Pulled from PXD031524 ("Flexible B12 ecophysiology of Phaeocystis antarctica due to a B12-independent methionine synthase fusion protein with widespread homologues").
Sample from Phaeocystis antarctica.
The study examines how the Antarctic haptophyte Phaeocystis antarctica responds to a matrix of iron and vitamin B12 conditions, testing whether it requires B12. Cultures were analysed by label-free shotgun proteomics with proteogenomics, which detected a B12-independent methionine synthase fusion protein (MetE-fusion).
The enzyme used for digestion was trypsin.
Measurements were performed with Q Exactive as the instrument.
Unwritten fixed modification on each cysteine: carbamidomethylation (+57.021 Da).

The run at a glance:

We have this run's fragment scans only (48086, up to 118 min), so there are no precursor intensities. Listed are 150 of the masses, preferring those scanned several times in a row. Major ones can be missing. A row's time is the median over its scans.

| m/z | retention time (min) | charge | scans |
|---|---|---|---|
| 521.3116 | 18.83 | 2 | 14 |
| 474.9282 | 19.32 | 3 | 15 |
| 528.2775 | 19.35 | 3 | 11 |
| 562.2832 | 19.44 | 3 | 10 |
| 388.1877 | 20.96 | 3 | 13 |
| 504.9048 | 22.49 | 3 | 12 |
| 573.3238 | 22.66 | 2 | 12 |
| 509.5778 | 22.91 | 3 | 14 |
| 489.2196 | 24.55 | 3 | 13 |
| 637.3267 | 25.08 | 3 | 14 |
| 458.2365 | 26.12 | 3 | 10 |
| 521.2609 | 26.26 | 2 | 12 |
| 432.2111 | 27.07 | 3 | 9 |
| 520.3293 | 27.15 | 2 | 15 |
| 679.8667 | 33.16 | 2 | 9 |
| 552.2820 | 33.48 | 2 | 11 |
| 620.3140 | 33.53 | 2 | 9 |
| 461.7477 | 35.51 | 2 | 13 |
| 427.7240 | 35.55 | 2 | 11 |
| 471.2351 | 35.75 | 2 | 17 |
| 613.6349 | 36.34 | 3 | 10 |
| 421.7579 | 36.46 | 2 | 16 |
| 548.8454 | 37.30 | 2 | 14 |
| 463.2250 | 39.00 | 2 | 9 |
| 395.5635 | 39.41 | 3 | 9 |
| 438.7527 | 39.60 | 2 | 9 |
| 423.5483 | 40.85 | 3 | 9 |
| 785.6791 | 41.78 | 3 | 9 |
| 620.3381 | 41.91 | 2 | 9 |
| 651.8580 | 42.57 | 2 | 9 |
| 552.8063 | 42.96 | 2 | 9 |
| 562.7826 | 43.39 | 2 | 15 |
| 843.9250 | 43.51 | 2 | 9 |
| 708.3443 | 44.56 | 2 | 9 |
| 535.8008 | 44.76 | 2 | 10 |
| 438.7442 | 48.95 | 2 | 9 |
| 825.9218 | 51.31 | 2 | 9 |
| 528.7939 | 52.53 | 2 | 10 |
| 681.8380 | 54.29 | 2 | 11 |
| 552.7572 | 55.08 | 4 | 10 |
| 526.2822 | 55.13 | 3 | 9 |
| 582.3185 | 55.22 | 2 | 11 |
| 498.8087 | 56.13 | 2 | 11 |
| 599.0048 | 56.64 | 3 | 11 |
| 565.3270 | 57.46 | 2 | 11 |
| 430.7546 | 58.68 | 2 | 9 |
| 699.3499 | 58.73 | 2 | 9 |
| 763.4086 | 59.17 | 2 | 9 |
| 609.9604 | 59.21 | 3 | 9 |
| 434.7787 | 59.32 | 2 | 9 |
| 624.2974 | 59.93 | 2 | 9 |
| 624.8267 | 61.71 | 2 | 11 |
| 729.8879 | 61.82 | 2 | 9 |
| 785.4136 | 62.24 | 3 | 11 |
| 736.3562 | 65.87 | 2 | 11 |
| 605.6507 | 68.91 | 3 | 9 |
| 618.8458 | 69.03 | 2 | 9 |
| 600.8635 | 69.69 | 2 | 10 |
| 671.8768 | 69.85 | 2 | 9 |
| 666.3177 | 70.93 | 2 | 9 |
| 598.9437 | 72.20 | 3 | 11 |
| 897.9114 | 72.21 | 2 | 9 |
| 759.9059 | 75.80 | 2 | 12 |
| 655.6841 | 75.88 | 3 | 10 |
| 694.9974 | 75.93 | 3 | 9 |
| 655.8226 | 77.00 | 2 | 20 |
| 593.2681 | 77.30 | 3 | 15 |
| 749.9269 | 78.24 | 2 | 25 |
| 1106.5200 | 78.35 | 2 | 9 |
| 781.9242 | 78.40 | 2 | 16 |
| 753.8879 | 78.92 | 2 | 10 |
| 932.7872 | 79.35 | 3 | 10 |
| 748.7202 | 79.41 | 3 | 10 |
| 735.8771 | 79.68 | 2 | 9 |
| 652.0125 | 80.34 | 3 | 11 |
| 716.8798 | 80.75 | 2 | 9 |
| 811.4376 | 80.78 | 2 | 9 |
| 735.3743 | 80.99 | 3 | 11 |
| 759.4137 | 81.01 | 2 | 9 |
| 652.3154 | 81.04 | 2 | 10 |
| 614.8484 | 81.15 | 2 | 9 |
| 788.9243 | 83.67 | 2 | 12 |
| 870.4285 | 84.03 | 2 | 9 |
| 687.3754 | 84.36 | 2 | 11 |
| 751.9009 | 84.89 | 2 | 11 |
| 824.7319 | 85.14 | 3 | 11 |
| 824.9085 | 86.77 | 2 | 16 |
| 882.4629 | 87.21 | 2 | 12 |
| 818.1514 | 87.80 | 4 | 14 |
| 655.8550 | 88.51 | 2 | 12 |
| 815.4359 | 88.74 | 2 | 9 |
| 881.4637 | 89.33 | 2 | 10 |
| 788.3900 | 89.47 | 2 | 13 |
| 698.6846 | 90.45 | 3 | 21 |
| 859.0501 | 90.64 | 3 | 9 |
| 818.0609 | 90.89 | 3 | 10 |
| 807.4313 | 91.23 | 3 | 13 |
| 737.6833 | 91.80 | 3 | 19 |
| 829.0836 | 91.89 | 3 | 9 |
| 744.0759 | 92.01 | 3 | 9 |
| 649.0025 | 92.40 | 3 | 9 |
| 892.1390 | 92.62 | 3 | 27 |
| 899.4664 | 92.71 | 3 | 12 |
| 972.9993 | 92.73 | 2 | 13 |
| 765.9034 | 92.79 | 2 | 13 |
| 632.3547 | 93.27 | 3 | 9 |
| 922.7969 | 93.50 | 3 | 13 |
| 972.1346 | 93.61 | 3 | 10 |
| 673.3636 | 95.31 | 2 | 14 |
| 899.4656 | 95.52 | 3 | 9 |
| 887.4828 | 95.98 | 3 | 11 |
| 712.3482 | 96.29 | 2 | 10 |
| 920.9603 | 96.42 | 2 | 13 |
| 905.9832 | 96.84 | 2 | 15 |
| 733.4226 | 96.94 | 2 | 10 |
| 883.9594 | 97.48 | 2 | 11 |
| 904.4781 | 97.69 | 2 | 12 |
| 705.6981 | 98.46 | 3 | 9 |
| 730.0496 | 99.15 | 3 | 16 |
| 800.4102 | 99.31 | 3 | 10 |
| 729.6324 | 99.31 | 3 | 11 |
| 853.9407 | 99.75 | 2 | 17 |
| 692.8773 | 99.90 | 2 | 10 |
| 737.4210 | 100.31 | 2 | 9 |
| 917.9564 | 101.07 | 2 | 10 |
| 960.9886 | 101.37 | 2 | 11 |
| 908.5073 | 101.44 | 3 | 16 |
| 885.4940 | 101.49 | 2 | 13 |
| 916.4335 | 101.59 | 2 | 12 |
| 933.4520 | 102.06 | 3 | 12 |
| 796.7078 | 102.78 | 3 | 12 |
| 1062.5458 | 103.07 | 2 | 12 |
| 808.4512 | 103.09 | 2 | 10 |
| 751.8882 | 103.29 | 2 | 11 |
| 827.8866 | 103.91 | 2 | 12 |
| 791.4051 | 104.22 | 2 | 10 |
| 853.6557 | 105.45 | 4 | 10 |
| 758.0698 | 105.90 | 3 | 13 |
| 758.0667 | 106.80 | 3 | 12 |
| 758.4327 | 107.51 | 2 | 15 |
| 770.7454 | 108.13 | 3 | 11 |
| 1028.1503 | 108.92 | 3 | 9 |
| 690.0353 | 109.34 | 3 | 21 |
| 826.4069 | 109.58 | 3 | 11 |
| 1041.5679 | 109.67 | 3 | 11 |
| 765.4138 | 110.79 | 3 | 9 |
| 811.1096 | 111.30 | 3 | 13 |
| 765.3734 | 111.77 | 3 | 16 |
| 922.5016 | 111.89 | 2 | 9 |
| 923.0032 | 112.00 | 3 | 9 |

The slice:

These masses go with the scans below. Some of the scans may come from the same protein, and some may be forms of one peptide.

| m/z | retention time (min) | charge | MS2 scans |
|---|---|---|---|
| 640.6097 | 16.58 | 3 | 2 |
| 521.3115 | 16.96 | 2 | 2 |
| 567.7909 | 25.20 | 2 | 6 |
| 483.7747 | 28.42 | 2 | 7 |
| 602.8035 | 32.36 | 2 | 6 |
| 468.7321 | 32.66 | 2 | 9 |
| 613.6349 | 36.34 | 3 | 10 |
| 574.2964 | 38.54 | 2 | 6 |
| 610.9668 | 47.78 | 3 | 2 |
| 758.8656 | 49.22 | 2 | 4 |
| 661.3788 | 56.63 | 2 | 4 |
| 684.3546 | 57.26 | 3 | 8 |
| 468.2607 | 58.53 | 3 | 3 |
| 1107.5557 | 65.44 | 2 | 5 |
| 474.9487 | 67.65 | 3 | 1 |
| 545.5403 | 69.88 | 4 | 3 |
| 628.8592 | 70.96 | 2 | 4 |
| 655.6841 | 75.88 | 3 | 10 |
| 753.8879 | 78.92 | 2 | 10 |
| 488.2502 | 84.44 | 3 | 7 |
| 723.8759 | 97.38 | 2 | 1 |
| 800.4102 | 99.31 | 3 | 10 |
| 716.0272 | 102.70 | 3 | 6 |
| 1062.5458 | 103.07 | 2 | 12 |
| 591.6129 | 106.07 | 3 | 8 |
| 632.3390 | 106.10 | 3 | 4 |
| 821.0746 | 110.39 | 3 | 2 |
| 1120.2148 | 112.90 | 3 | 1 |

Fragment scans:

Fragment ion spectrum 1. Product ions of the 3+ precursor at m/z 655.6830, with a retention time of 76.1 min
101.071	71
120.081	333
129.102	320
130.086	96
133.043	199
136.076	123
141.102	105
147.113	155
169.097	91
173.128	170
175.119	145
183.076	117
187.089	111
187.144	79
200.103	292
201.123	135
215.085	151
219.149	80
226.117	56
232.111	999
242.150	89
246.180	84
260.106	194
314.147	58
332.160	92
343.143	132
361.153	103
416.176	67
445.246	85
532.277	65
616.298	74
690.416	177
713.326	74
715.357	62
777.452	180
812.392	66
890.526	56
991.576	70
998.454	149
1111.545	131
Assignment: CVTVGDKDVTISPSFLVK
Conf.: 90%
Could also be: nothing close
From: Uncharacterized protein (PANT1444_LOCUS14350, A0A7S0EX36)
Peak assignments:
101.071	71 <?>
120.081	333 <F immonium>
129.102	320 <y1-H2O>
130.086	96 <y1-NH3>
133.043	199 <a1>
136.076	123 <?>
141.102	105 <?>
147.113	155 <y1>
169.097	91 <?>
173.128	170 <VT-CO internal>
175.119	145 <?>
183.076	117 <?>
187.089	111 <?>
187.144	79 <?>
200.103	292 <?>
201.123	135 <VT internal>
215.085	151 <?>
219.149	80 <?>
226.117	56 <?>
232.111	999 <a2>
242.150	89 <?>
246.180	84 <y2>
260.106	194 <b2>
314.147	58 <PSF-H2O internal>
332.160	92 <PSF internal>
343.143	132 <b3-H2O>
361.153	103 <b3>
416.176	67 <GDKD internal>
445.246	85 <PSFL internal>
532.277	65 <?>
616.298	74 <?>
690.416	177 <y6>
713.326	74 <?>
715.357	62 <?>
777.452	180 <y7>
812.392	66 <?>
890.526	56 <y8>
991.576	70 <y9>
998.454	149 <?>
1111.545	131 <?>
Probable second peptide in the scan: AQLGEVFEFDR (2+, m/z 655.82): y1 175.119; b2 200.103; y5 713.326; y6 812.392; y8 998.454; y9 1111.545

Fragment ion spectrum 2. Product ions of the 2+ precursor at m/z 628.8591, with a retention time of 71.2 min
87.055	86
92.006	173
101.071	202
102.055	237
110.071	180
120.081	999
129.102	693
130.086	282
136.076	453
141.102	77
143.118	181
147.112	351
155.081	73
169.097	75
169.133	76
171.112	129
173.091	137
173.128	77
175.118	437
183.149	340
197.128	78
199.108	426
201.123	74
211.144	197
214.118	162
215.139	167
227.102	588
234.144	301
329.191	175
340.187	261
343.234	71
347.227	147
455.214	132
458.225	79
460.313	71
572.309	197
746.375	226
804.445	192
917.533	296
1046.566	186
Assignment: LPEIDSAALLSK
Conf.: 99%
Could also be: nothing close
From: Uncharacterized protein (PANT1444_LOCUS16230, A0A7S0HU85)
Peak assignments:
87.055	86 <?>
92.006	173 <?>
101.071	202 <?>
102.055	237 <E immonium>
110.071	180 <?>
120.081	999 <?>
129.102	693 <y1-H2O>
130.086	282 <y1-NH3>
136.076	453 <?>
141.102	77 <?>
143.118	181 <?>
147.112	351 <y1>
155.081	73 <?>
169.097	75 <?>
169.133	76 <?>
171.112	129 <?>
173.091	137 <?>
173.128	77 <?>
175.118	437 <?>
183.149	340 <a2>
197.128	78 <?>
199.108	426 <?>
201.123	74 <?>
211.144	197 <b2>
214.118	162 <?>
215.139	167 <?>
227.102	588 <?>
234.144	301 <y2>
329.191	175 <?>
340.187	261 <b3>
343.234	71 <?>
347.227	147 <y3>
455.214	132 <PEID internal>
458.225	79 <?>
460.313	71 <y4>
572.309	197 <y11++>
746.375	226 <?>
804.445	192 <y8>
917.533	296 <y9>
1046.566	186 <y10>

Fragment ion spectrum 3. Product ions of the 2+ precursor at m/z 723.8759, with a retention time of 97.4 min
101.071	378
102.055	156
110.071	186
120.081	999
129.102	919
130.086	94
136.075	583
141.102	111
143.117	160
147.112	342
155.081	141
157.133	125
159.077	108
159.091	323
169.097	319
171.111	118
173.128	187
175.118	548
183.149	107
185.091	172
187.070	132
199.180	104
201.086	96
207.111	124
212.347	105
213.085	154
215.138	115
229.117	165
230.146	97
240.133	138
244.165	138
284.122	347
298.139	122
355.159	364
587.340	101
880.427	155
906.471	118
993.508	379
Assignment: DPAAVLFEINMAR
Conf.: 98%
Could also be: nothing close
From: Multifunctional fusion protein (rbcS, G9FID9)
Peak assignments:
101.071	378 <?>
102.055	156 <E immonium>
110.071	186 <?>
120.081	999 <F immonium>
129.102	919 <?>
130.086	94 <?>
136.075	583 <?>
141.102	111 <?>
143.117	160 <?>
147.112	342 <?>
155.081	141 <?>
157.133	125 <?>
159.077	108 <?>
159.091	323 <?>
169.097	319 <?>
171.111	118 <?>
173.128	187 <?>
175.118	548 <y1>
183.149	107 <?>
185.091	172 <a2>
187.070	132 <?>
199.180	104 <?>
201.086	96 <?>
207.111	124 <?>
212.347	105 <?>
213.085	154 <b2>
215.138	115 <?>
229.117	165 <?>
230.146	97 <?>
240.133	138 <PAA internal>
244.165	138 <?>
284.122	347 <b3>
298.139	122 <?>
355.159	364 <b4>
587.340	101 <?>
880.427	155 <y7>
906.471	118 <?>
993.508	379 <y8>

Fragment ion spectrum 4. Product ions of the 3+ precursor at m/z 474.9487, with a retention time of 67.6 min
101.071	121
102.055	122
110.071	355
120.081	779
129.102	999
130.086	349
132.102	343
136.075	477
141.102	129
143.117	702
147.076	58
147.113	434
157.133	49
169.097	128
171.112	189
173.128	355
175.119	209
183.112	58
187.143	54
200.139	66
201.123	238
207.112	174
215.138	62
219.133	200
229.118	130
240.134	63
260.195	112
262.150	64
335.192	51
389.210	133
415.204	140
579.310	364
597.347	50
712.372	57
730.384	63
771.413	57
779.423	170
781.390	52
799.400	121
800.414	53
Assignment: KLDELGVHSIAIK
Conf.: 60%
Could also be: something else (40%)
From: Pyruvate carboxylase (PANT1444_LOCUS3709, A0A7S0HFK9), if the peptide is right
Peak assignments:
101.071	121 <?>
102.055	122 <E immonium>
110.071	355 <H immonium>
120.081	779 <?>
129.102	999 <y1-H2O>
130.086	349 <y1-NH3>
132.102	343 <?>
136.075	477 <?>
141.102	129 <?>
143.117	702 <?>
147.076	58 <?>
147.113	434 <y1>
157.133	49 <?>
169.097	128 <?>
171.112	189 <?>
173.128	355 <?>
175.119	209 <?>
183.112	58 <?>
187.143	54 <?>
200.139	66 <?>
201.123	238 <?>
207.112	174 <?>
215.138	62 <?>
219.133	200 <?>
229.118	130 <?>
240.134	63 <?>
260.195	112 <y2>
262.150	64 <?>
335.192	51 <?>
389.210	133 <?>
415.204	140 <?>
579.310	364 <?>
597.347	50 <?>
712.372	57 <?>
730.384	63 <?>
771.413	57 <?>
779.423	170 <?>
781.390	52 <?>
799.400	121 <?>
800.414	53 <?>

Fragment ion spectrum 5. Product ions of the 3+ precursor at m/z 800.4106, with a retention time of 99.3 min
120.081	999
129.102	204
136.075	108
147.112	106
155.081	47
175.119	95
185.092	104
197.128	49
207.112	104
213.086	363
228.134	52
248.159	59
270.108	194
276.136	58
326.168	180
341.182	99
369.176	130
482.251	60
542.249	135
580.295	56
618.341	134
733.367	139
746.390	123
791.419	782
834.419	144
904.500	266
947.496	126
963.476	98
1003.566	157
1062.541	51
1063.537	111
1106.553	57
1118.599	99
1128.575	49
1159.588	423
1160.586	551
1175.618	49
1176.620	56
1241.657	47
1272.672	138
Assignment: M(ox)KLTQGAFSFLPDLTDEQITK
Conf.: 99%
Could also be: nothing close
From: Multifunctional fusion protein (rbcS, G9FID9)
Peak assignments:
120.081	999 <F immonium>
129.102	204 <y1-H2O>
136.075	108 <?>
147.112	106 <y1>
155.081	47 <?>
175.119	95 <?>
185.092	104 <?>
197.128	49 <?>
207.112	104 <?>
213.086	363 <?>
228.134	52 <?>
248.159	59 <y2>
270.108	194 <?>
276.136	58 <b2>
326.168	180 <LPD internal>
341.182	99 <?>
369.176	130 <?>
482.251	60 <?>
542.249	135 <?>
580.295	56 <y10++>
618.341	134 <y5>
733.367	139 <y6>
746.390	123 <b7>
791.419	782 <?>
834.419	144 <y7>
904.500	266 <?>
947.496	126 <y8>
963.476	98 <b9-NH3>
1003.566	157 <?>
1062.541	51 <y9>
1063.537	111 <?>
1106.553	57 <?>
1118.599	99 <?>
1128.575	49 <?>
1159.588	423 <y10>
1160.586	551 <y10 iso1>
1175.618	49 <?>
1176.620	56 <?>
1241.657	47 <?>
1272.672	138 <y11>

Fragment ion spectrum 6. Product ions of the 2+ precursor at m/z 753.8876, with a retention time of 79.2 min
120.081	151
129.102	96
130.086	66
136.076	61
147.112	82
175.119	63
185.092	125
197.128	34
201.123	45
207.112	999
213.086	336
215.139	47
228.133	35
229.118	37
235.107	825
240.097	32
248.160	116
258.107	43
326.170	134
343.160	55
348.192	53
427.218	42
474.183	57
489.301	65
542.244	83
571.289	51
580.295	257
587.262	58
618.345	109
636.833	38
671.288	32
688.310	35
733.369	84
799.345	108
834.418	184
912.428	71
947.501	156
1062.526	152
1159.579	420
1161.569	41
Relative to scan 5, this peptide measures about 892.45 Da lighter. Recurring here: that scan's y2, y5, y6, y7, y8, y9, y10 and y10++.
Assignment: SFLPDLTDEQITK
Conf.: 99%
Could also be: nothing close
From: Multifunctional fusion protein (rbcS, G9FID9)
Peak assignments:
120.081	151 <F immonium>
129.102	96 <y1-H2O>
130.086	66 <y1-NH3>
136.076	61 <?>
147.112	82 <y1>
175.119	63 <?>
185.092	125 <PD-CO internal>
197.128	34 <LT-H2O internal>
201.123	45 <DL-CO internal>
207.112	999 <a2>
213.086	336 <PD internal>
215.139	47 <LT internal>
228.133	35 <?>
229.118	37 <DL internal>
235.107	825 <b2>
240.097	32 <EQ-H2O internal>
248.160	116 <y2>
258.107	43 <EQ internal>
326.170	134 <LPD internal>
343.160	55 <?>
348.192	53 <b3>
427.218	42 <PDLT internal>
474.183	57 <TDEQ internal>
489.301	65 <y4>
542.244	83 <PDLTD internal>
571.289	51 <y10-H2O++>
580.295	257 <y10++>
587.262	58 <?>
618.345	109 <y5>
636.833	38 <y11++>
671.288	32 <PDLTDE internal>
688.310	35 <?>
733.369	84 <y6>
799.345	108 <?>
834.418	184 <y7>
912.428	71 <?>
947.501	156 <y8>
1062.526	152 <y9>
1159.579	420 <y10>
1161.569	41 <?>

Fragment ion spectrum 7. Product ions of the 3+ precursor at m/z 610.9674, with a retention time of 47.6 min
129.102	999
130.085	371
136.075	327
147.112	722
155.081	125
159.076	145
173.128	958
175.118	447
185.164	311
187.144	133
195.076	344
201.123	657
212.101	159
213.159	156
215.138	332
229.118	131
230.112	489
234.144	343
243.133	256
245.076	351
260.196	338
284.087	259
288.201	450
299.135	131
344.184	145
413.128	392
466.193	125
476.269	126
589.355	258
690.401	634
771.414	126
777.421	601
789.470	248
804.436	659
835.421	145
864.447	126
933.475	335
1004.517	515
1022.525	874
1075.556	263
Assignment: TQELM(ox)HAAETTNDILK
Conf.: 99%
Could also be: nothing close
From: Pyruvate carboxylase (PANT1444_LOCUS3709, A0A7S0HFK9)
Peak assignments:
129.102	999 <y1-H2O>
130.085	371 <y1-NH3>
136.075	327 <?>
147.112	722 <y1>
155.081	125 <?>
159.076	145 <?>
173.128	958 <?>
175.118	447 <?>
185.164	311 <?>
187.144	133 <y3++>
195.076	344 <?>
201.123	657 <?>
212.101	159 <b2-H2O>
213.159	156 <?>
215.138	332 <?>
229.118	131 <?>
230.112	489 <b2>
234.144	343 <?>
243.133	256 <?>
245.076	351 <?>
260.196	338 <y2>
284.087	259 <?>
288.201	450 <?>
299.135	131 <?>
344.184	145 <?>
413.128	392 <?>
466.193	125 <?>
476.269	126 <?>
589.355	258 <?>
690.401	634 <?>
771.414	126 <?>
777.421	601 <?>
789.470	248 <?>
804.436	659 <y7>
835.421	145 <?>
864.447	126 <?>
933.475	335 <y8>
1004.517	515 <y9>
1022.525	874 <?>
1075.556	263 <y10>

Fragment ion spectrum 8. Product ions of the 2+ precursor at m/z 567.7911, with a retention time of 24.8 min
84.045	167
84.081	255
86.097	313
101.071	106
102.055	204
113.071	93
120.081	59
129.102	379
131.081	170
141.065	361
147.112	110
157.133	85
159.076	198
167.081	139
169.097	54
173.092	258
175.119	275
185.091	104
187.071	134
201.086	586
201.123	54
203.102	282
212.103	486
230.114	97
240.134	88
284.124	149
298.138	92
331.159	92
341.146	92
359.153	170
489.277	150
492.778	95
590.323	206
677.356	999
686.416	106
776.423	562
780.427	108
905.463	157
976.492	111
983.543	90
Assignment: GTAEVSTSNLR
Conf.: 99%
Could also be: nothing close
From: Uncharacterized protein (PANT1444_LOCUS14350, A0A7S0EX36)
Peak assignments:
84.045	167 <E-H2O immonium>
84.081	255 <?>
86.097	313 <L/I immonium>
101.071	106 <?>
102.055	204 <E immonium>
113.071	93 <?>
120.081	59 <?>
129.102	379 <?>
131.081	170 <a2>
141.065	361 <b2-H2O>
147.112	110 <?>
157.133	85 <?>
159.076	198 <b2>
167.081	139 <?>
169.097	54 <?>
173.092	258 <TA internal>
175.119	275 <y1>
185.091	104 <?>
187.071	134 <?>
201.086	586 <AE internal>
201.123	54 <?>
203.102	282 <?>
212.103	486 <b3-H2O>
230.114	97 <b3>
240.134	88 <?>
284.124	149 <?>
298.138	92 <?>
331.159	92 <a4>
341.146	92 <b4-H2O>
359.153	170 <b4>
489.277	150 <y4>
492.778	95 <?>
590.323	206 <y5>
677.356	999 <y6>
686.416	106 <?>
776.423	562 <y7>
780.427	108 <?>
905.463	157 <y8>
976.492	111 <y9>
983.543	90 <?>

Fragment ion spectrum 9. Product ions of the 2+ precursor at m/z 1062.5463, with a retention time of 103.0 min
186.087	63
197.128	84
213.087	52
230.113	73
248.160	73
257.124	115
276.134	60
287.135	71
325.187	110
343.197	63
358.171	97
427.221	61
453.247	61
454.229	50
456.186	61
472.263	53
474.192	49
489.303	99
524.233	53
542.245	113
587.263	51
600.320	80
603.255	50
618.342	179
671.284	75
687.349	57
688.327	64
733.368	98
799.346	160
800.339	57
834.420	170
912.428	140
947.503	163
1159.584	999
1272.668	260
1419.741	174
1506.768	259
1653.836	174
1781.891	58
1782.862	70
Compared with scan 6, this peptide measures about 617.32 Da heavier. Shared peaks include scan 6's y2, y4, y5, y6, y7, y8 and y10.
Assignment: LTQGAFSFLPDLTDEQITK
Conf.: 99%
Could also be: nothing close
From: Multifunctional fusion protein (rbcS, G9FID9)
Peak assignments:
186.087	63 <QG internal>
197.128	84 <b2-H2O>
213.087	52 <PD internal>
230.113	73 <TQ internal>
248.160	73 <y2>
257.124	115 <QGA internal>
276.134	60 <GAF internal>
287.135	71 <TQG internal>
325.187	110 <b3-H2O>
343.197	63 <b3>
358.171	97 <TQGA internal>
427.221	61 <PDLT internal>
453.247	61 <b5-H2O>
454.229	50 <b5-NH3>
456.186	61 <?>
472.263	53 <?>
474.192	49 <?>
489.303	99 <y4>
524.233	53 <?>
542.245	113 <PDLTD internal>
587.263	51 <?>
600.320	80 <?>
603.255	50 <?>
618.342	179 <y5>
671.284	75 <PDLTDE internal>
687.349	57 <b7-H2O>
688.327	64 <b7-NH3>
733.368	98 <y6>
799.346	160 <?>
800.339	57 <?>
834.420	170 <y7>
912.428	140 <?>
947.503	163 <y8>
1159.584	999 <y10>
1272.668	260 <y11>
1419.741	174 <y12>
1506.768	259 <?>
1653.836	174 <y14>
1781.891	58 <y16>
1782.862	70 <?>

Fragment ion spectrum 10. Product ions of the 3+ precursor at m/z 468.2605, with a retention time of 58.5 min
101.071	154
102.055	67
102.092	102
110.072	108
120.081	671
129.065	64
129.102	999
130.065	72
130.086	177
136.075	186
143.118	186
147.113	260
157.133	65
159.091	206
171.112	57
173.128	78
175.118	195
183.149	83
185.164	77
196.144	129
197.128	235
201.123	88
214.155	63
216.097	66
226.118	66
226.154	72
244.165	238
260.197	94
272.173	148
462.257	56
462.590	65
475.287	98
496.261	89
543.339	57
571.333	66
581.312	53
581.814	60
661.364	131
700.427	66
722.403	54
Assignment: QLGLSDKWSQIK
Conf.: 99%
Could also be: nothing close
From: Pyruvate carboxylase (PANT1444_LOCUS3709, A0A7S0HFK9)
Peak assignments:
101.071	154 <a1>
102.055	67 <?>
102.092	102 <?>
110.072	108 <?>
120.081	671 <?>
129.065	64 <?>
129.102	999 <y1-H2O>
130.065	72 <?>
130.086	177 <y1-NH3>
136.075	186 <?>
143.118	186 <?>
147.113	260 <y1>
157.133	65 <?>
159.091	206 <W immonium>
171.112	57 <?>
173.128	78 <?>
175.118	195 <?>
183.149	83 <?>
185.164	77 <?>
196.144	129 <?>
197.128	235 <?>
201.123	88 <?>
214.155	63 <a2>
216.097	66 <?>
226.118	66 <?>
226.154	72 <?>
244.165	238 <?>
260.197	94 <y2>
272.173	148 <?>
462.257	56 <prec-H2O+++>
462.590	65 <prec-NH3+++>
475.287	98 <y4>
496.261	89 <y8++>
543.339	57 <?>
571.333	66 <?>
581.312	53 <y10++>
581.814	60 <y10++ iso1>
661.364	131 <y5>
700.427	66 <?>
722.403	54 <?>

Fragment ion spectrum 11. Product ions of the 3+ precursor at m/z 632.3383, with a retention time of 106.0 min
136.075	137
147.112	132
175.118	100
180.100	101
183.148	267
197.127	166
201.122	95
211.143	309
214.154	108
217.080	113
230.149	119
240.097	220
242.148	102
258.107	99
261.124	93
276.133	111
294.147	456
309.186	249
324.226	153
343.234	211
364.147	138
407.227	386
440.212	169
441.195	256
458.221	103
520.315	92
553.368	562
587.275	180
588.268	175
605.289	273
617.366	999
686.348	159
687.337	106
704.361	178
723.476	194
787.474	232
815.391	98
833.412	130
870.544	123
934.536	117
Assignment: QLTDFVEQFGLPIIM(ox)K
Conf.: 99%
Could also be: nothing close
From: Pyruvate carboxylase (PANT1444_LOCUS3709, A0A7S0HFK9)
Peak assignments:
136.075	137 <?>
147.112	132 <y1>
175.118	100 <?>
180.100	101 <?>
183.148	267 <LP-CO internal>
197.127	166 <?>
201.122	95 <?>
211.143	309 <LP internal>
214.154	108 <a2>
217.080	113 <TD internal>
230.149	119 <y2-CH4SO>
240.097	220 <EQ-H2O internal>
242.148	102 <b2>
258.107	99 <EQ internal>
261.124	93 <IM(ox) internal>
276.133	111 <y2-H2O>
294.147	456 <y2>
309.186	249 <y5++>
324.226	153 <LPI internal>
343.234	211 <y3-CH4SO>
364.147	138 <TDF internal>
407.227	386 <y3>
440.212	169 <b4-H2O>
441.195	256 <b4-NH3>
458.221	103 <b4>
520.315	92 <y4>
553.368	562 <y5-CH4SO>
587.275	180 <b5-H2O>
588.268	175 <b5-NH3>
605.289	273 <b5>
617.366	999 <y5>
686.348	159 <b6-H2O>
687.337	106 <b6-NH3>
704.361	178 <b6>
723.476	194 <y7-CH4SO>
787.474	232 <y7>
815.391	98 <b7-H2O>
833.412	130 <?>
870.544	123 <y8-CH4SO>
934.536	117 <y8>

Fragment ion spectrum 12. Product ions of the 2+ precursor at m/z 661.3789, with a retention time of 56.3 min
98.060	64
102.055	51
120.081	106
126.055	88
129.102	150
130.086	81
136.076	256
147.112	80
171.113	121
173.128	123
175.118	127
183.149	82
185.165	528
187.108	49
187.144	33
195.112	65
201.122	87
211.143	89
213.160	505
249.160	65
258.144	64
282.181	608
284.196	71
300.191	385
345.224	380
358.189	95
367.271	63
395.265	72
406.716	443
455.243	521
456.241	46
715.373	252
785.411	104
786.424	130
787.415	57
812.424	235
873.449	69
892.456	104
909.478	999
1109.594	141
Assignment: LVSLPPPSADGIR
Conf.: 99%
Could also be: nothing close
From: Pyruvate carboxylase (PANT1444_LOCUS3709, A0A7S0HFK9)
Peak assignments:
98.060	64 <?>
102.055	51 <?>
120.081	106 <?>
126.055	88 <?>
129.102	150 <?>
130.086	81 <?>
136.076	256 <?>
147.112	80 <?>
171.113	121 <GI internal>
173.128	123 <SL-CO internal>
175.118	127 <y1>
183.149	82 <LP-CO internal>
185.165	528 <a2>
187.108	49 <VS internal>
187.144	33 <?>
195.112	65 <PP internal>
201.122	87 <SL internal>
211.143	89 <LP internal>
213.160	505 <b2>
249.160	65 <?>
258.144	64 <?>
282.181	608 <b3-H2O>
284.196	71 <?>
300.191	385 <b3>
345.224	380 <y3>
358.189	95 <y7++>
367.271	63 <?>
395.265	72 <b4-H2O>
406.716	443 <y8++>
455.243	521 <y9++>
456.241	46 <?>
715.373	252 <y7>
785.411	104 <?>
786.424	130 <?>
787.415	57 <?>
812.424	235 <y8>
873.449	69 <?>
892.456	104 <y9-NH3>
909.478	999 <y9>
1109.594	141 <y11>

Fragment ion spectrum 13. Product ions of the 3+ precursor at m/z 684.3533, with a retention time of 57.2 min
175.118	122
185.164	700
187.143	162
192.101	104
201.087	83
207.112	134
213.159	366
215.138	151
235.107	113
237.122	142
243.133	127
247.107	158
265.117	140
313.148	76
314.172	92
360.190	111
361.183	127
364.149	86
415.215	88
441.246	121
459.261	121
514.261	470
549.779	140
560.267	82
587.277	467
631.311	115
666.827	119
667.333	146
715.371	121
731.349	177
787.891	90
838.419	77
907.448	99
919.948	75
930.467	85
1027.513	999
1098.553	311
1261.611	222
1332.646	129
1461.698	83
Assignment: LVYTIEAYAPSQKPEGER
Conf.: 99%
Could also be: nothing close
From: Multifunctional fusion protein (rbcS, G9FID9)
Peak assignments:
175.118	122 <y1>
185.164	700 <a2>
187.143	162 <TI-CO internal>
192.101	104 <?>
201.087	83 <EA internal>
207.112	134 <AY-CO internal>
213.159	366 <b2>
215.138	151 <TI internal>
235.107	113 <AY internal>
237.122	142 <YT-CO internal>
243.133	127 <IE internal>
247.107	158 <YT-H2O internal>
265.117	140 <YT internal>
313.148	76 <PSQ internal>
314.172	92 <IEA internal>
360.190	111 <?>
361.183	127 <y3>
364.149	86 <EAY internal>
415.215	88 <TIEA internal>
441.246	121 <PSQK internal>
459.261	121 <b4-H2O>
514.261	470 <y9++>
549.779	140 <y10++>
560.267	82 <?>
587.277	467 <y5>
631.311	115 <y11++>
666.827	119 <y12++>
667.333	146 <y12++ iso1>
715.371	121 <y6>
731.349	177 <y13++>
787.891	90 <y14++>
838.419	77 <y15++>
907.448	99 <?>
919.948	75 <y16++>
930.467	85 <y8>
1027.513	999 <y9>
1098.553	311 <y10>
1261.611	222 <y11>
1332.646	129 <y12>
1461.698	83 <y13>

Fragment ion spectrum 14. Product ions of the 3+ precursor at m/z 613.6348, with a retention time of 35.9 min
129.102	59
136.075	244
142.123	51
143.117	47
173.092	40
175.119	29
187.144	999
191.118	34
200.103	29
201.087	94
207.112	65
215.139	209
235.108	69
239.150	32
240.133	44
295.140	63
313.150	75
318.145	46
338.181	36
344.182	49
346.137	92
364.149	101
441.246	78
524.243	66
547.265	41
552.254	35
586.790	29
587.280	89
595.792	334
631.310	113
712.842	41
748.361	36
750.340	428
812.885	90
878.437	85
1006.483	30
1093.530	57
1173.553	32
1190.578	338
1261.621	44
Assignment: TIEAYAPSQKPEGERY
Conf.: 99%
Could also be: nothing close
From: Multifunctional fusion protein (rbcS, G9FID9)
Peak assignments:
129.102	59 <?>
136.075	244 <Y immonium>
142.123	51 <?>
143.117	47 <?>
173.092	40 <EA-CO internal>
175.119	29 <?>
187.144	999 <a2>
191.118	34 <?>
200.103	29 <?>
201.087	94 <EA internal>
207.112	65 <AY-CO internal>
215.139	209 <b2>
235.108	69 <AY internal>
239.150	32 <?>
240.133	44 <?>
295.140	63 <PSQ-H2O internal>
313.150	75 <PSQ internal>
318.145	46 <y5-H2O++>
338.181	36 <y2>
344.182	49 <b3>
346.137	92 <EAY-H2O internal>
364.149	101 <EAY internal>
441.246	78 <PSQK internal>
524.243	66 <y4>
547.265	41 <y9++>
552.254	35 <?>
586.790	29 <y10-H2O++>
587.280	89 <y10-NH3++>
595.792	334 <y10++>
631.310	113 <y11++>
712.842	41 <y12++>
748.361	36 <y13++>
750.340	428 <y6>
812.885	90 <y14++>
878.437	85 <y7>
1006.483	30 <y8>
1093.530	57 <y9>
1173.553	32 <y10-NH3>
1190.578	338 <y10>
1261.621	44 <y11>

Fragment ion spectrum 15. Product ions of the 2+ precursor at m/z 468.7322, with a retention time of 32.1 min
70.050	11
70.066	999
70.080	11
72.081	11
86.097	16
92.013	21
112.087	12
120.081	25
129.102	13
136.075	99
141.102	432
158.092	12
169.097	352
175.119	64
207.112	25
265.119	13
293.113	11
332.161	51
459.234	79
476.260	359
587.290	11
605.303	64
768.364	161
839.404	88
Assignment: PAYEPGFR
Conf.: 99%
Could also be: nothing close
From: Multifunctional fusion protein (rbcS, G9FID9)
Peak assignments:
70.050	11 <?>
70.066	999 <P immonium>
70.080	11 <?>
72.081	11 <?>
86.097	16 <?>
92.013	21 <?>
112.087	12 <R-NH3 immonium>
120.081	25 <F immonium>
129.102	13 <?>
136.075	99 <Y immonium>
141.102	432 <a2>
158.092	12 <y1-NH3>
169.097	352 <b2>
175.119	64 <y1>
207.112	25 <?>
265.119	13 <YE-CO internal>
293.113	11 <YE internal>
332.161	51 <b3>
459.234	79 <y4-NH3>
476.260	359 <y4>
587.290	11 <y5-H2O>
605.303	64 <y5>
768.364	161 <y6>
839.404	88 <y7>

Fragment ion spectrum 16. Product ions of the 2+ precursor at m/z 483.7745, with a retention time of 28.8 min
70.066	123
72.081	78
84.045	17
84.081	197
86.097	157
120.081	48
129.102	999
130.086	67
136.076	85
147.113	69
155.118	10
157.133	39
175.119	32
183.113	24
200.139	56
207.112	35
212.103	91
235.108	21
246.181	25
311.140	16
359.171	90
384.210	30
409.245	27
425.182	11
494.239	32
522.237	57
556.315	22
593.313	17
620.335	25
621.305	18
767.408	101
Assignment: AKPNFYVK
Conf.: 90%
Could also be: nothing close
From: Multifunctional fusion protein (rbcS, G9FID9)
Peak assignments:
70.066	123 <P immonium>
72.081	78 <V immonium>
84.045	17 <?>
84.081	197 <K-NH3 immonium>
86.097	157 <?>
120.081	48 <F immonium>
129.102	999 <y1-H2O>
130.086	67 <y1-NH3>
136.076	85 <Y immonium>
147.113	69 <y1>
155.118	10 <?>
157.133	39 <?>
175.119	32 <?>
183.113	24 <b2-NH3>
200.139	56 <b2>
207.112	35 <?>
212.103	91 <?>
235.108	21 <?>
246.181	25 <y2>
311.140	16 <?>
359.171	90 <PNF internal>
384.210	30 <y6++>
409.245	27 <y3>
425.182	11 <NFY internal>
494.239	32 <?>
522.237	57 <PNFY internal>
556.315	22 <y4>
593.313	17 <?>
620.335	25 <?>
621.305	18 <PNFYV internal>
767.408	101 <y6>

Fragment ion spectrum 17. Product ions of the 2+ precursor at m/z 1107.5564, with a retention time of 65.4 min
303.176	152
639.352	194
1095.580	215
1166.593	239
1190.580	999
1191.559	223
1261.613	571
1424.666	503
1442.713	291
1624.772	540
Against scan 13, this peptide measures about 163.06 Da heavier. Shifted by that mass: that scan's y9 to 1190.580 (y10 here), y10 to 1261.613 (y11 here), y11 to 1424.666 (y12 here), y13 to 1624.772 (y14 here).
Assignment: LVYTIEAYAPSQKPEGERY
Conf.: 60%
Could also be: something else (40%)
From: Multifunctional fusion protein (rbcS, G9FID9), if the peptide is right
Peak assignments:
303.176	152 <?>
639.352	194 <?>
1095.580	215 <?>
1166.593	239 <?>
1190.580	999 <y10>
1191.559	223 <?>
1261.613	571 <y11>
1424.666	503 <y12>
1442.713	291 <?>
1624.772	540 <y14>

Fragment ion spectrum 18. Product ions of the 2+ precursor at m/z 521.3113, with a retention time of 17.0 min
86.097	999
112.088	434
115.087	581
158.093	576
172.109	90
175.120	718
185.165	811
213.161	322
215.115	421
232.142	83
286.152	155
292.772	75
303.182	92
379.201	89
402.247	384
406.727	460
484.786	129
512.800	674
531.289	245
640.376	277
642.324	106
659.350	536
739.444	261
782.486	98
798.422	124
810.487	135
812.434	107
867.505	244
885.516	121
Assignment: LVR(me)QEVAGR
Conf.: 90%
Could also be: nothing close
From: Multifunctional fusion protein (rbcS, G9FID9)
Peak assignments:
86.097	999 <L/I immonium>
112.088	434 <R-NH3 immonium>
115.087	581 <?>
158.093	576 <y1-NH3>
172.109	90 <?>
175.120	718 <y1>
185.165	811 <a2>
213.161	322 <b2>
215.115	421 <y2-NH3>
232.142	83 <y2>
286.152	155 <y3-NH3>
292.772	75 <?>
303.182	92 <y3>
379.201	89 <?>
402.247	384 <y4>
406.727	460 <y7-NH3++>
484.786	129 <?>
512.800	674 <prec-NH3++>
531.289	245 <y5>
640.376	277 <b5>
642.324	106 <y6-NH3>
659.350	536 <y6>
739.444	261 <b6>
782.486	98 <a7>
798.422	124 <?>
810.487	135 <b7>
812.434	107 <y7-NH3>
867.505	244 <b8>
885.516	121 <?>

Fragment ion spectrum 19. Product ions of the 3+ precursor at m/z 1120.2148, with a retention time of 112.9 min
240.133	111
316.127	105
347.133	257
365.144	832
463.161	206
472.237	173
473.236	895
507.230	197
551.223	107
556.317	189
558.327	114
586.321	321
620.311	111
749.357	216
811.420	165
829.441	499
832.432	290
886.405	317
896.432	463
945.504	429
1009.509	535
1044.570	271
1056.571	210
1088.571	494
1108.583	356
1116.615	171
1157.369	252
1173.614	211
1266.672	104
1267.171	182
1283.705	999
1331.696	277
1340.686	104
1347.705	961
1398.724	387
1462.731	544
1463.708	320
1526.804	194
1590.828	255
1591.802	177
Assignment: NSYWEM(ox)WGLPLFDIKDPAAVLFEINM(ox)AR
Conf.: 99%
Could also be: nothing close
From: Multifunctional fusion protein (rbcS, G9FID9)
Peak assignments:
240.133	111 <PAA internal>
316.127	105 <WE internal>
347.133	257 <b3-H2O>
365.144	832 <b3>
463.161	206 <WEM(ox) internal>
472.237	173 <DIKD internal>
473.236	895 <PLFD internal>
507.230	197 <y4>
551.223	107 <b4>
556.317	189 <y5-CH4SO>
558.327	114 <?>
586.321	321 <PLFDI internal>
620.311	111 <y5>
749.357	216 <y6>
811.420	165 <?>
829.441	499 <?>
832.432	290 <y7-CH4SO>
886.405	317 <?>
896.432	463 <y7>
945.504	429 <?>
1009.509	535 <y8>
1044.570	271 <?>
1056.571	210 <y19-CH4SO++>
1088.571	494 <y19++>
1108.583	356 <y9>
1116.615	171 <?>
1157.369	252 <?>
1173.614	211 <y21++>
1266.672	104 <y22++>
1267.171	182 <y22++ iso1>
1283.705	999 <y12-CH4SO>
1331.696	277 <?>
1340.686	104 <?>
1347.705	961 <y12>
1398.724	387 <y13-CH4SO>
1462.731	544 <y13>
1463.708	320 <?>
1526.804	194 <?>
1590.828	255 <y14>
1591.802	177 <?>

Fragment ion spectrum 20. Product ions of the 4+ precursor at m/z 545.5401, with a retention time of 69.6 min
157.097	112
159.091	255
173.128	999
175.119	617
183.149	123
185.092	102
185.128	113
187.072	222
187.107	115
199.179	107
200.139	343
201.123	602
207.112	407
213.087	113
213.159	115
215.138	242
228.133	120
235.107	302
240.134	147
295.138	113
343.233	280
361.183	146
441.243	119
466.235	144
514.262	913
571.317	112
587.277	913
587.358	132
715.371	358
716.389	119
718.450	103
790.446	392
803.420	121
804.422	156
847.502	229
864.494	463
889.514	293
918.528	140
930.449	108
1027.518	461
Against scan 13, this peptide measures about 128.09 Da heavier. The peaks in common include that scan's y1, y3, y5, y6, y9 and y9++.
Assignment: KLVYTIEAYAPSQKPEGER
Conf.: 99%
Could also be: nothing close
From: Multifunctional fusion protein (rbcS, G9FID9)
Peak assignments:
157.097	112 <?>
159.091	255 <?>
173.128	999 <?>
175.119	617 <y1>
183.149	123 <?>
185.092	102 <?>
185.128	113 <?>
187.072	222 <?>
187.107	115 <?>
199.179	107 <?>
200.139	343 <?>
201.123	602 <?>
207.112	407 <?>
213.087	113 <?>
213.159	115 <?>
215.138	242 <?>
228.133	120 <?>
235.107	302 <?>
240.134	147 <?>
295.138	113 <?>
343.233	280 <?>
361.183	146 <y3>
441.243	119 <PSQK internal>
466.235	144 <?>
514.262	913 <y9++>
571.317	112 <?>
587.277	913 <y5>
587.358	132 <b5-H2O>
715.371	358 <y6>
716.389	119 <?>
718.450	103 <b6>
790.446	392 <?>
803.420	121 <?>
804.422	156 <?>
847.502	229 <?>
864.494	463 <?>
889.514	293 <?>
918.528	140 <b8>
930.449	108 <?>
1027.518	461 <y9>

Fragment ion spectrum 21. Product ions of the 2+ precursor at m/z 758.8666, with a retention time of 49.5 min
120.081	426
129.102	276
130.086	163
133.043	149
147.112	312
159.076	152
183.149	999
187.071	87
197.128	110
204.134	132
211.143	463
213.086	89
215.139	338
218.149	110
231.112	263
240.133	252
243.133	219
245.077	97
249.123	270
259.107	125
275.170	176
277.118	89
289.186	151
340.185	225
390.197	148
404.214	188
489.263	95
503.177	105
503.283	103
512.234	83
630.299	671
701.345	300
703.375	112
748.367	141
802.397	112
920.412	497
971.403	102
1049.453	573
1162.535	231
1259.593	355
Assignment: ASVPLEGDNMVDAAK
Conf.: 99%
Could also be: nothing close
From: Uncharacterized protein (PANT1444_LOCUS14350, A0A7S0EX36)
Peak assignments:
120.081	426 <?>
129.102	276 <y1-H2O>
130.086	163 <y1-NH3>
133.043	149 <?>
147.112	312 <y1>
159.076	152 <b2>
183.149	999 <PL-CO internal>
187.071	87 <EG internal>
197.128	110 <VP internal>
204.134	132 <?>
211.143	463 <PL internal>
213.086	89 <?>
215.139	338 <LE-CO internal>
218.149	110 <y2>
231.112	263 <?>
240.133	252 <b3-H2O>
243.133	219 <LE internal>
245.077	97 <?>
249.123	270 <?>
259.107	125 <?>
275.170	176 <?>
277.118	89 <?>
289.186	151 <y3>
340.185	225 <PLE internal>
390.197	148 <?>
404.214	188 <y4>
489.263	95 <?>
503.177	105 <?>
503.283	103 <y5>
512.234	83 <PLEGD internal>
630.299	671 <y12++>
701.345	300 <?>
703.375	112 <?>
748.367	141 <y7>
802.397	112 <?>
920.412	497 <y9>
971.403	102 <?>
1049.453	573 <y10>
1162.535	231 <y11>
1259.593	355 <y12>

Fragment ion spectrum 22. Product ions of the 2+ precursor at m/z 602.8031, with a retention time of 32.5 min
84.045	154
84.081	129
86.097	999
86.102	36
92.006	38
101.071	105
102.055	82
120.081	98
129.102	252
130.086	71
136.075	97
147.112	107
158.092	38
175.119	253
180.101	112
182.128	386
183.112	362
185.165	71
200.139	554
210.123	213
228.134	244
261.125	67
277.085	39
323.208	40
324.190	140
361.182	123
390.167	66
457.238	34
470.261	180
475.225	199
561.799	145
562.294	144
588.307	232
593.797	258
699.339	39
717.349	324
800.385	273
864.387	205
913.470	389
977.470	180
Assignment: QVIM(ox)ELNGER
Conf.: 99%
Could also be: nothing close
From: Pyruvate carboxylase (PANT1444_LOCUS3709, A0A7S0HFK9)
Peak assignments:
84.045	154 <E-H2O immonium>
84.081	129 <?>
86.097	999 <L/I immonium>
86.102	36 <?>
92.006	38 <?>
101.071	105 <a1>
102.055	82 <E immonium>
120.081	98 <?>
129.102	252 <?>
130.086	71 <?>
136.075	97 <?>
147.112	107 <?>
158.092	38 <y1-NH3>
175.119	253 <y1>
180.101	112 <?>
182.128	386 <?>
183.112	362 <?>
185.165	71 <?>
200.139	554 <a2>
210.123	213 <b2-H2O>
228.134	244 <b2>
261.125	67 <IM(ox) internal>
277.085	39 <M(ox)E internal>
323.208	40 <b3-H2O>
324.190	140 <b3-NH3>
361.182	123 <y3>
390.167	66 <IM(ox)E internal>
457.238	34 <?>
470.261	180 <?>
475.225	199 <y4>
561.799	145 <?>
562.294	144 <?>
588.307	232 <y5>
593.797	258 <prec-H2O++>
699.339	39 <y6-H2O>
717.349	324 <y6>
800.385	273 <y7-CH4SO>
864.387	205 <y7>
913.470	389 <y8-CH4SO>
977.470	180 <y8>

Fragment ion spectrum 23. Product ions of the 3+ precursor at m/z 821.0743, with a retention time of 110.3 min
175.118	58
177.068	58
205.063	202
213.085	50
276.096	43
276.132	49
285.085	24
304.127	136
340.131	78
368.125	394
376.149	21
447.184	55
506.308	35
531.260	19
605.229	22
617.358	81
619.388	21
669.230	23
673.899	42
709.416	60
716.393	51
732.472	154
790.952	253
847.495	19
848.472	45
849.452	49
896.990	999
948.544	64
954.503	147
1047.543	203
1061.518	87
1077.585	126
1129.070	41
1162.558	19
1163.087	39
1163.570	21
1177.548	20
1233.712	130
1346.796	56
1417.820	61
Assignment: unidentified

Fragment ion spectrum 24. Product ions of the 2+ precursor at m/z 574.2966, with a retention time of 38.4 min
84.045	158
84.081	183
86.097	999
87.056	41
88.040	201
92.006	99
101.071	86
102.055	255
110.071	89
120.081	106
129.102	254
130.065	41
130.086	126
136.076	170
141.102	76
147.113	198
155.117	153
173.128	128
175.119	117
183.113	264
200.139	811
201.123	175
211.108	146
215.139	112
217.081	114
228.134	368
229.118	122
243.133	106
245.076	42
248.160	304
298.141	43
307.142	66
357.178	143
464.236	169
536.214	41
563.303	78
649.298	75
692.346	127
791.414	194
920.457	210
Assignment: NLEVEVTDTK
Conf.: 99%
Could also be: nothing close
From: Uncharacterized protein (PANT1444_LOCUS14350, A0A7S0EX36)
Peak assignments:
84.045	158 <E-H2O immonium>
84.081	183 <K-NH3 immonium>
86.097	999 <L/I immonium>
87.056	41 <a1>
88.040	201 <D immonium>
92.006	99 <?>
101.071	86 <?>
102.055	255 <E immonium>
110.071	89 <?>
120.081	106 <?>
129.102	254 <y1-H2O>
130.065	41 <?>
130.086	126 <y1-NH3>
136.076	170 <?>
141.102	76 <?>
147.113	198 <y1>
155.117	153 <?>
173.128	128 <VT-CO internal>
175.119	117 <?>
183.113	264 <VT-H2O internal>
200.139	811 <a2>
201.123	175 <VT internal>
211.108	146 <b2-NH3>
215.139	112 <LE-CO internal>
217.081	114 <TD internal>
228.134	368 <b2>
229.118	122 <EV internal>
243.133	106 <LE internal>
245.076	42 <?>
248.160	304 <y2>
298.141	43 <?>
307.142	66 <?>
357.178	143 <b3>
464.236	169 <y4>
536.214	41 <?>
563.303	78 <y5>
649.298	75 <?>
692.346	127 <y6>
791.414	194 <y7>
920.457	210 <y8>

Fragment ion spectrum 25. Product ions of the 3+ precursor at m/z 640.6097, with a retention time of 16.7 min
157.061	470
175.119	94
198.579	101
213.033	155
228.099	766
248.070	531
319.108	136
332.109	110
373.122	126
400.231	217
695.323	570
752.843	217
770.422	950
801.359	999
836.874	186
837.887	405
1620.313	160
Assignment: SCAPDCGGGCKPATTPQR
Conf.: 90%
Could also be: nothing close
From: Uncharacterized protein (PANT1444_LOCUS1720, A0A7S0HCT9)
Peak assignments:
157.061	470 <?>
175.119	94 <y1>
198.579	101 <?>
213.033	155 <?>
228.099	766 <?>
248.070	531 <b2>
319.108	136 <b3>
332.109	110 <?>
373.122	126 <?>
400.231	217 <y3>
695.323	570 <y13++>
752.843	217 <y14++>
770.422	950 <y7>
801.359	999 <y15++>
836.874	186 <y16++>
837.887	405 <?>
1620.313	160 <?>

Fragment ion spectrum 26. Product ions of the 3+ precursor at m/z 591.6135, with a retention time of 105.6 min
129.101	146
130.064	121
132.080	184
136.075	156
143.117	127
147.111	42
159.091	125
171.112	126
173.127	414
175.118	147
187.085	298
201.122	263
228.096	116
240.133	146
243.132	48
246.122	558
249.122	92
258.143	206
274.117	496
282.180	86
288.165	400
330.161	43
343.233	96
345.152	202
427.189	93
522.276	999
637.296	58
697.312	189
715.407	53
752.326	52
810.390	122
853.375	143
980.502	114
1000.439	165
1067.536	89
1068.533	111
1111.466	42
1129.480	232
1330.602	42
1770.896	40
Assignment: SWAVSIEFTDDPHP(ox)R
Conf.: 85%
Could also be: something else (15%)
From: Multifunctional fusion protein (rbcS, G9FID9)
Peak assignments:
129.101	146 <?>
130.064	121 <?>
132.080	184 <?>
136.075	156 <y2-NH3++>
143.117	127 <AV-CO internal>
147.111	42 <?>
159.091	125 <W immonium>
171.112	126 <AV internal>
173.127	414 <SI-CO internal>
175.118	147 <y1>
187.085	298 <?>
201.122	263 <SI internal>
228.096	116 <?>
240.133	146 <AVS-H2O internal>
243.132	48 <IE internal>
246.122	558 <a2>
249.122	92 <FT internal>
258.143	206 <AVS internal>
274.117	496 <b2>
282.180	86 <?>
288.165	400 <y2>
330.161	43 <SIE internal>
343.233	96 <?>
345.152	202 <b3>
427.189	93 <y7++>
522.276	999 <y4>
637.296	58 <y5>
697.312	189 <?>
715.407	53 <?>
752.326	52 <y6>
810.390	122 <?>
853.375	143 <y7>
980.502	114 <?>
1000.439	165 <y8>
1067.536	89 <?>
1068.533	111 <?>
1111.466	42 <y9-H2O>
1129.480	232 <y9>
1330.602	42 <b12-H2O>
1770.896	40 <?>

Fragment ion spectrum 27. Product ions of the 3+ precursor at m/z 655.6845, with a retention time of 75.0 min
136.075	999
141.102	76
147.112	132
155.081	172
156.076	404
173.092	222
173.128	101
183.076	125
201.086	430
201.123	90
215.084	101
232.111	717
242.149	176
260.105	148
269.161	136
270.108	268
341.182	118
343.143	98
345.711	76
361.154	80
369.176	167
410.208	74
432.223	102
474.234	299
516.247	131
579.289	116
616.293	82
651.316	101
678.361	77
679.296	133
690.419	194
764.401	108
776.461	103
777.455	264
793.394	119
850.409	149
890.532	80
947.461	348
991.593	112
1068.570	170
The same precursor as scan 1. Shared peaks include that scan's b2, b3, y1, y6, y7, y8 and y9.
Assignment: CVTVGDKDVTISPSFLVK
Conf.: 90%
Could also be: nothing close
From: Uncharacterized protein (PANT1444_LOCUS14350, A0A7S0EX36)
Peak assignments:
136.075	999 <?>
141.102	76 <?>
147.112	132 <y1>
155.081	172 <?>
156.076	404 <?>
173.092	222 <?>
173.128	101 <?>
183.076	125 <?>
201.086	430 <?>
201.123	90 <?>
215.084	101 <?>
232.111	717 <a2>
242.149	176 <?>
260.105	148 <b2>
269.161	136 <?>
270.108	268 <?>
341.182	118 <?>
343.143	98 <b3-H2O>
345.711	76 <y6++>
361.154	80 <b3>
369.176	167 <?>
410.208	74 <?>
432.223	102 <?>
474.234	299 <?>
516.247	131 <?>
579.289	116 <?>
616.293	82 <?>
651.316	101 <?>
678.361	77 <?>
679.296	133 <?>
690.419	194 <y6>
764.401	108 <?>
776.461	103 <?>
777.455	264 <y7>
793.394	119 <?>
850.409	149 <?>
890.532	80 <y8>
947.461	348 <?>
991.593	112 <y9>
1068.570	170 <?>

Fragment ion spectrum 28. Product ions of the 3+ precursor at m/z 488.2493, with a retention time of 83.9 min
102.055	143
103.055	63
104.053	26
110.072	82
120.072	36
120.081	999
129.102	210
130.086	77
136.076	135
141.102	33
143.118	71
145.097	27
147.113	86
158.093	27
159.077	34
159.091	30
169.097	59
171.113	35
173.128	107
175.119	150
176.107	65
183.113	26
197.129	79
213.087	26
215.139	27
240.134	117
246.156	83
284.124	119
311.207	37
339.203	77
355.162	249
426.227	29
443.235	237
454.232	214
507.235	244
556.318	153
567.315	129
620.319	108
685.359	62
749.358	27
Relative to scan 3, this peptide measures about 15.99 Da heavier. The peaks in common include that scan's b2, b3, b4 and y1.
Assignment: DPAAVLFEINM(ox)AR
Conf.: 99%
Could also be: nothing close
From: Multifunctional fusion protein (rbcS, G9FID9)
Peak assignments:
102.055	143 <E immonium>
103.055	63 <?>
104.053	26 <M immonium>
110.072	82 <?>
120.072	36 <?>
120.081	999 <F immonium>
129.102	210 <?>
130.086	77 <?>
136.076	135 <?>
141.102	33 <PA-CO internal>
143.118	71 <AV-CO internal>
145.097	27 <?>
147.113	86 <?>
158.093	27 <y1-NH3>
159.077	34 <?>
159.091	30 <?>
169.097	59 <PA internal>
171.113	35 <AV internal>
173.128	107 <?>
175.119	150 <y1>
176.107	65 <?>
183.113	26 <?>
197.129	79 <?>
213.087	26 <b2>
215.139	27 <?>
240.134	117 <PAA internal>
246.156	83 <y2>
284.124	119 <b3>
311.207	37 <?>
339.203	77 <PAAV internal>
355.162	249 <b4>
426.227	29 <?>
443.235	237 <y4-CH4SO>
454.232	214 <b5>
507.235	244 <y4>
556.318	153 <y5-CH4SO>
567.315	129 <b6>
620.319	108 <y5>
685.359	62 <y6-CH4SO>
749.358	27 <y6>

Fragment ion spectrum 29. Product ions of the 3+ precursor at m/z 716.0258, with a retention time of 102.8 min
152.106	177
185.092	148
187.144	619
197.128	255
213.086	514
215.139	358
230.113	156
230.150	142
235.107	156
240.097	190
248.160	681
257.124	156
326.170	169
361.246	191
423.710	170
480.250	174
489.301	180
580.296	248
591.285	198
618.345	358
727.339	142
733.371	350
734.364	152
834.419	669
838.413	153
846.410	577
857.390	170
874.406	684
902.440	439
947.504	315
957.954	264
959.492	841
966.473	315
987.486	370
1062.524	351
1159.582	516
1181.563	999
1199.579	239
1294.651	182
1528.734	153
Assignment: unknown

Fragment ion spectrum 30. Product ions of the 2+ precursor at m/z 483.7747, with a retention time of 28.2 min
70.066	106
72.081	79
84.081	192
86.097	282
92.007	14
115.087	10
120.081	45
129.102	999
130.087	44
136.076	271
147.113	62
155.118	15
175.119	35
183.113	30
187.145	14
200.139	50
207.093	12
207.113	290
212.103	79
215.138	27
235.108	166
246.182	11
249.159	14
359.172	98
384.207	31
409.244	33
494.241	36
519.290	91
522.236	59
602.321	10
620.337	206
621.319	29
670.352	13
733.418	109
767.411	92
The same precursor as scan 16. The peaks in common include that scan's b2, y1, y2, y3, y6 and y6++.
Assignment: AKPNFYVK
Conf.: 90%
Could also be: nothing close
From: Multifunctional fusion protein (rbcS, G9FID9)
Peak assignments:
70.066	106 <P immonium>
72.081	79 <V immonium>
84.081	192 <K-NH3 immonium>
86.097	282 <?>
92.007	14 <?>
115.087	10 <?>
120.081	45 <F immonium>
129.102	999 <y1-H2O>
130.087	44 <y1-NH3>
136.076	271 <Y immonium>
147.113	62 <y1>
155.118	15 <?>
175.119	35 <?>
183.113	30 <b2-NH3>
187.145	14 <?>
200.139	50 <b2>
207.093	12 <?>
207.113	290 <?>
212.103	79 <?>
215.138	27 <?>
235.108	166 <?>
246.182	11 <y2>
249.159	14 <?>
359.172	98 <PNF internal>
384.207	31 <y6++>
409.244	33 <y3>
494.241	36 <?>
519.290	91 <?>
522.236	59 <PNFY internal>
602.321	10 <?>
620.337	206 <?>
621.319	29 <?>
670.352	13 <y5>
733.418	109 <?>
767.411	92 <y6>

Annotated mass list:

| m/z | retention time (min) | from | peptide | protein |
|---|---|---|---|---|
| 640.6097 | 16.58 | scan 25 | SCAPDCGGGCKPATTPQR | Uncharacterized protein (A0A7S0HCT9) |
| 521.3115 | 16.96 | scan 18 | LVR(me)QEVAGR | rbcS |
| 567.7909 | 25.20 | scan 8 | GTAEVSTSNLR | Uncharacterized protein (A0A7S0EX36) |
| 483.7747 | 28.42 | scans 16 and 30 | AKPNFYVK | rbcS |
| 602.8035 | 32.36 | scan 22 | QVIM(ox)ELNGER | Pyruvate carboxylase (A0A7S0HFK9) |
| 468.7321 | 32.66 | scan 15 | PAYEPGFR | rbcS |
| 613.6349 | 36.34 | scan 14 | TIEAYAPSQKPEGERY | rbcS |
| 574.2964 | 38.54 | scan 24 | NLEVEVTDTK | Uncharacterized protein (A0A7S0EX36) |
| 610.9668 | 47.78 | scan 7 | TQELM(ox)HAAETTNDILK | Pyruvate carboxylase (A0A7S0HFK9) |
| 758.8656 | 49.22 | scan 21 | ASVPLEGDNMVDAAK | Uncharacterized protein (A0A7S0EX36) |
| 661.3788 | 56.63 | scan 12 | LVSLPPPSADGIR | Pyruvate carboxylase (A0A7S0HFK9) |
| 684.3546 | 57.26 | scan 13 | LVYTIEAYAPSQKPEGER | rbcS |
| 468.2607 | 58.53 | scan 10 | QLGLSDKWSQIK | Pyruvate carboxylase (A0A7S0HFK9) |
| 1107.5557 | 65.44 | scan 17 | LVYTIEAYAPSQKPEGERY (uncertain) | rbcS, if the peptide is right |
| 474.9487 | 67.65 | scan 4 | KLDELGVHSIAIK (uncertain) | Pyruvate carboxylase (A0A7S0HFK9), if the peptide is right |
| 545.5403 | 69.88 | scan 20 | KLVYTIEAYAPSQKPEGER | rbcS |
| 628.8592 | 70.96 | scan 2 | LPEIDSAALLSK | Uncharacterized protein (A0A7S0HU85) |
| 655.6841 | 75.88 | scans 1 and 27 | CVTVGDKDVTISPSFLVK | Uncharacterized protein (A0A7S0EX36) |
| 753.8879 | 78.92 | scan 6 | SFLPDLTDEQITK | rbcS |
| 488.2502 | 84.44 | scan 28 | DPAAVLFEINM(ox)AR | rbcS |
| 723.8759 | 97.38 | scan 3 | DPAAVLFEINMAR | rbcS |
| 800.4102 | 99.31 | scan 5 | M(ox)KLTQGAFSFLPDLTDEQITK | rbcS |
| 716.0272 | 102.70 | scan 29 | no label | - |
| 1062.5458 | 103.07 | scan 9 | LTQGAFSFLPDLTDEQITK | rbcS |
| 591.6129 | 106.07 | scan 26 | SWAVSIEFTDDPHP(ox)R | rbcS |
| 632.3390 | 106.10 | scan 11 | QLTDFVEQFGLPIIM(ox)K | Pyruvate carboxylase (A0A7S0HFK9) |
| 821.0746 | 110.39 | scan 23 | no label | - |
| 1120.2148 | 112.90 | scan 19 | NSYWEM(ox)WGLPLFDIKDPAAVLFEINM(ox)AR | rbcS |

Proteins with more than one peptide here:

- Scans 1, 8, 21, 24 and 27: 4 peptides of Uncharacterized protein (PANT1444_LOCUS14350, A0A7S0EX36). These scans cover residues 33-43, 145-162, 217-226 and 237-251 of its 260 residues.
- Scans 3, 5, 6, 9, 13, 14, 15, 16, 18, 19, 20, 26, 28 and 30: 12 peptides of Multifunctional fusion protein (rbcS, G9FID9). These scans cover residues 1-21, 30-72, 74-81 and 103-139 of its 139 residues. Scan 17 may belong here too.
- Scans 7, 10, 11, 12 and 22: 5 peptides of Pyruvate carboxylase (PANT1444_LOCUS3709, A0A7S0HFK9). These scans cover residues 178-193, 606-621, 900-911 and 1088-1110 of its 1209 residues. Scan 4 may belong here too.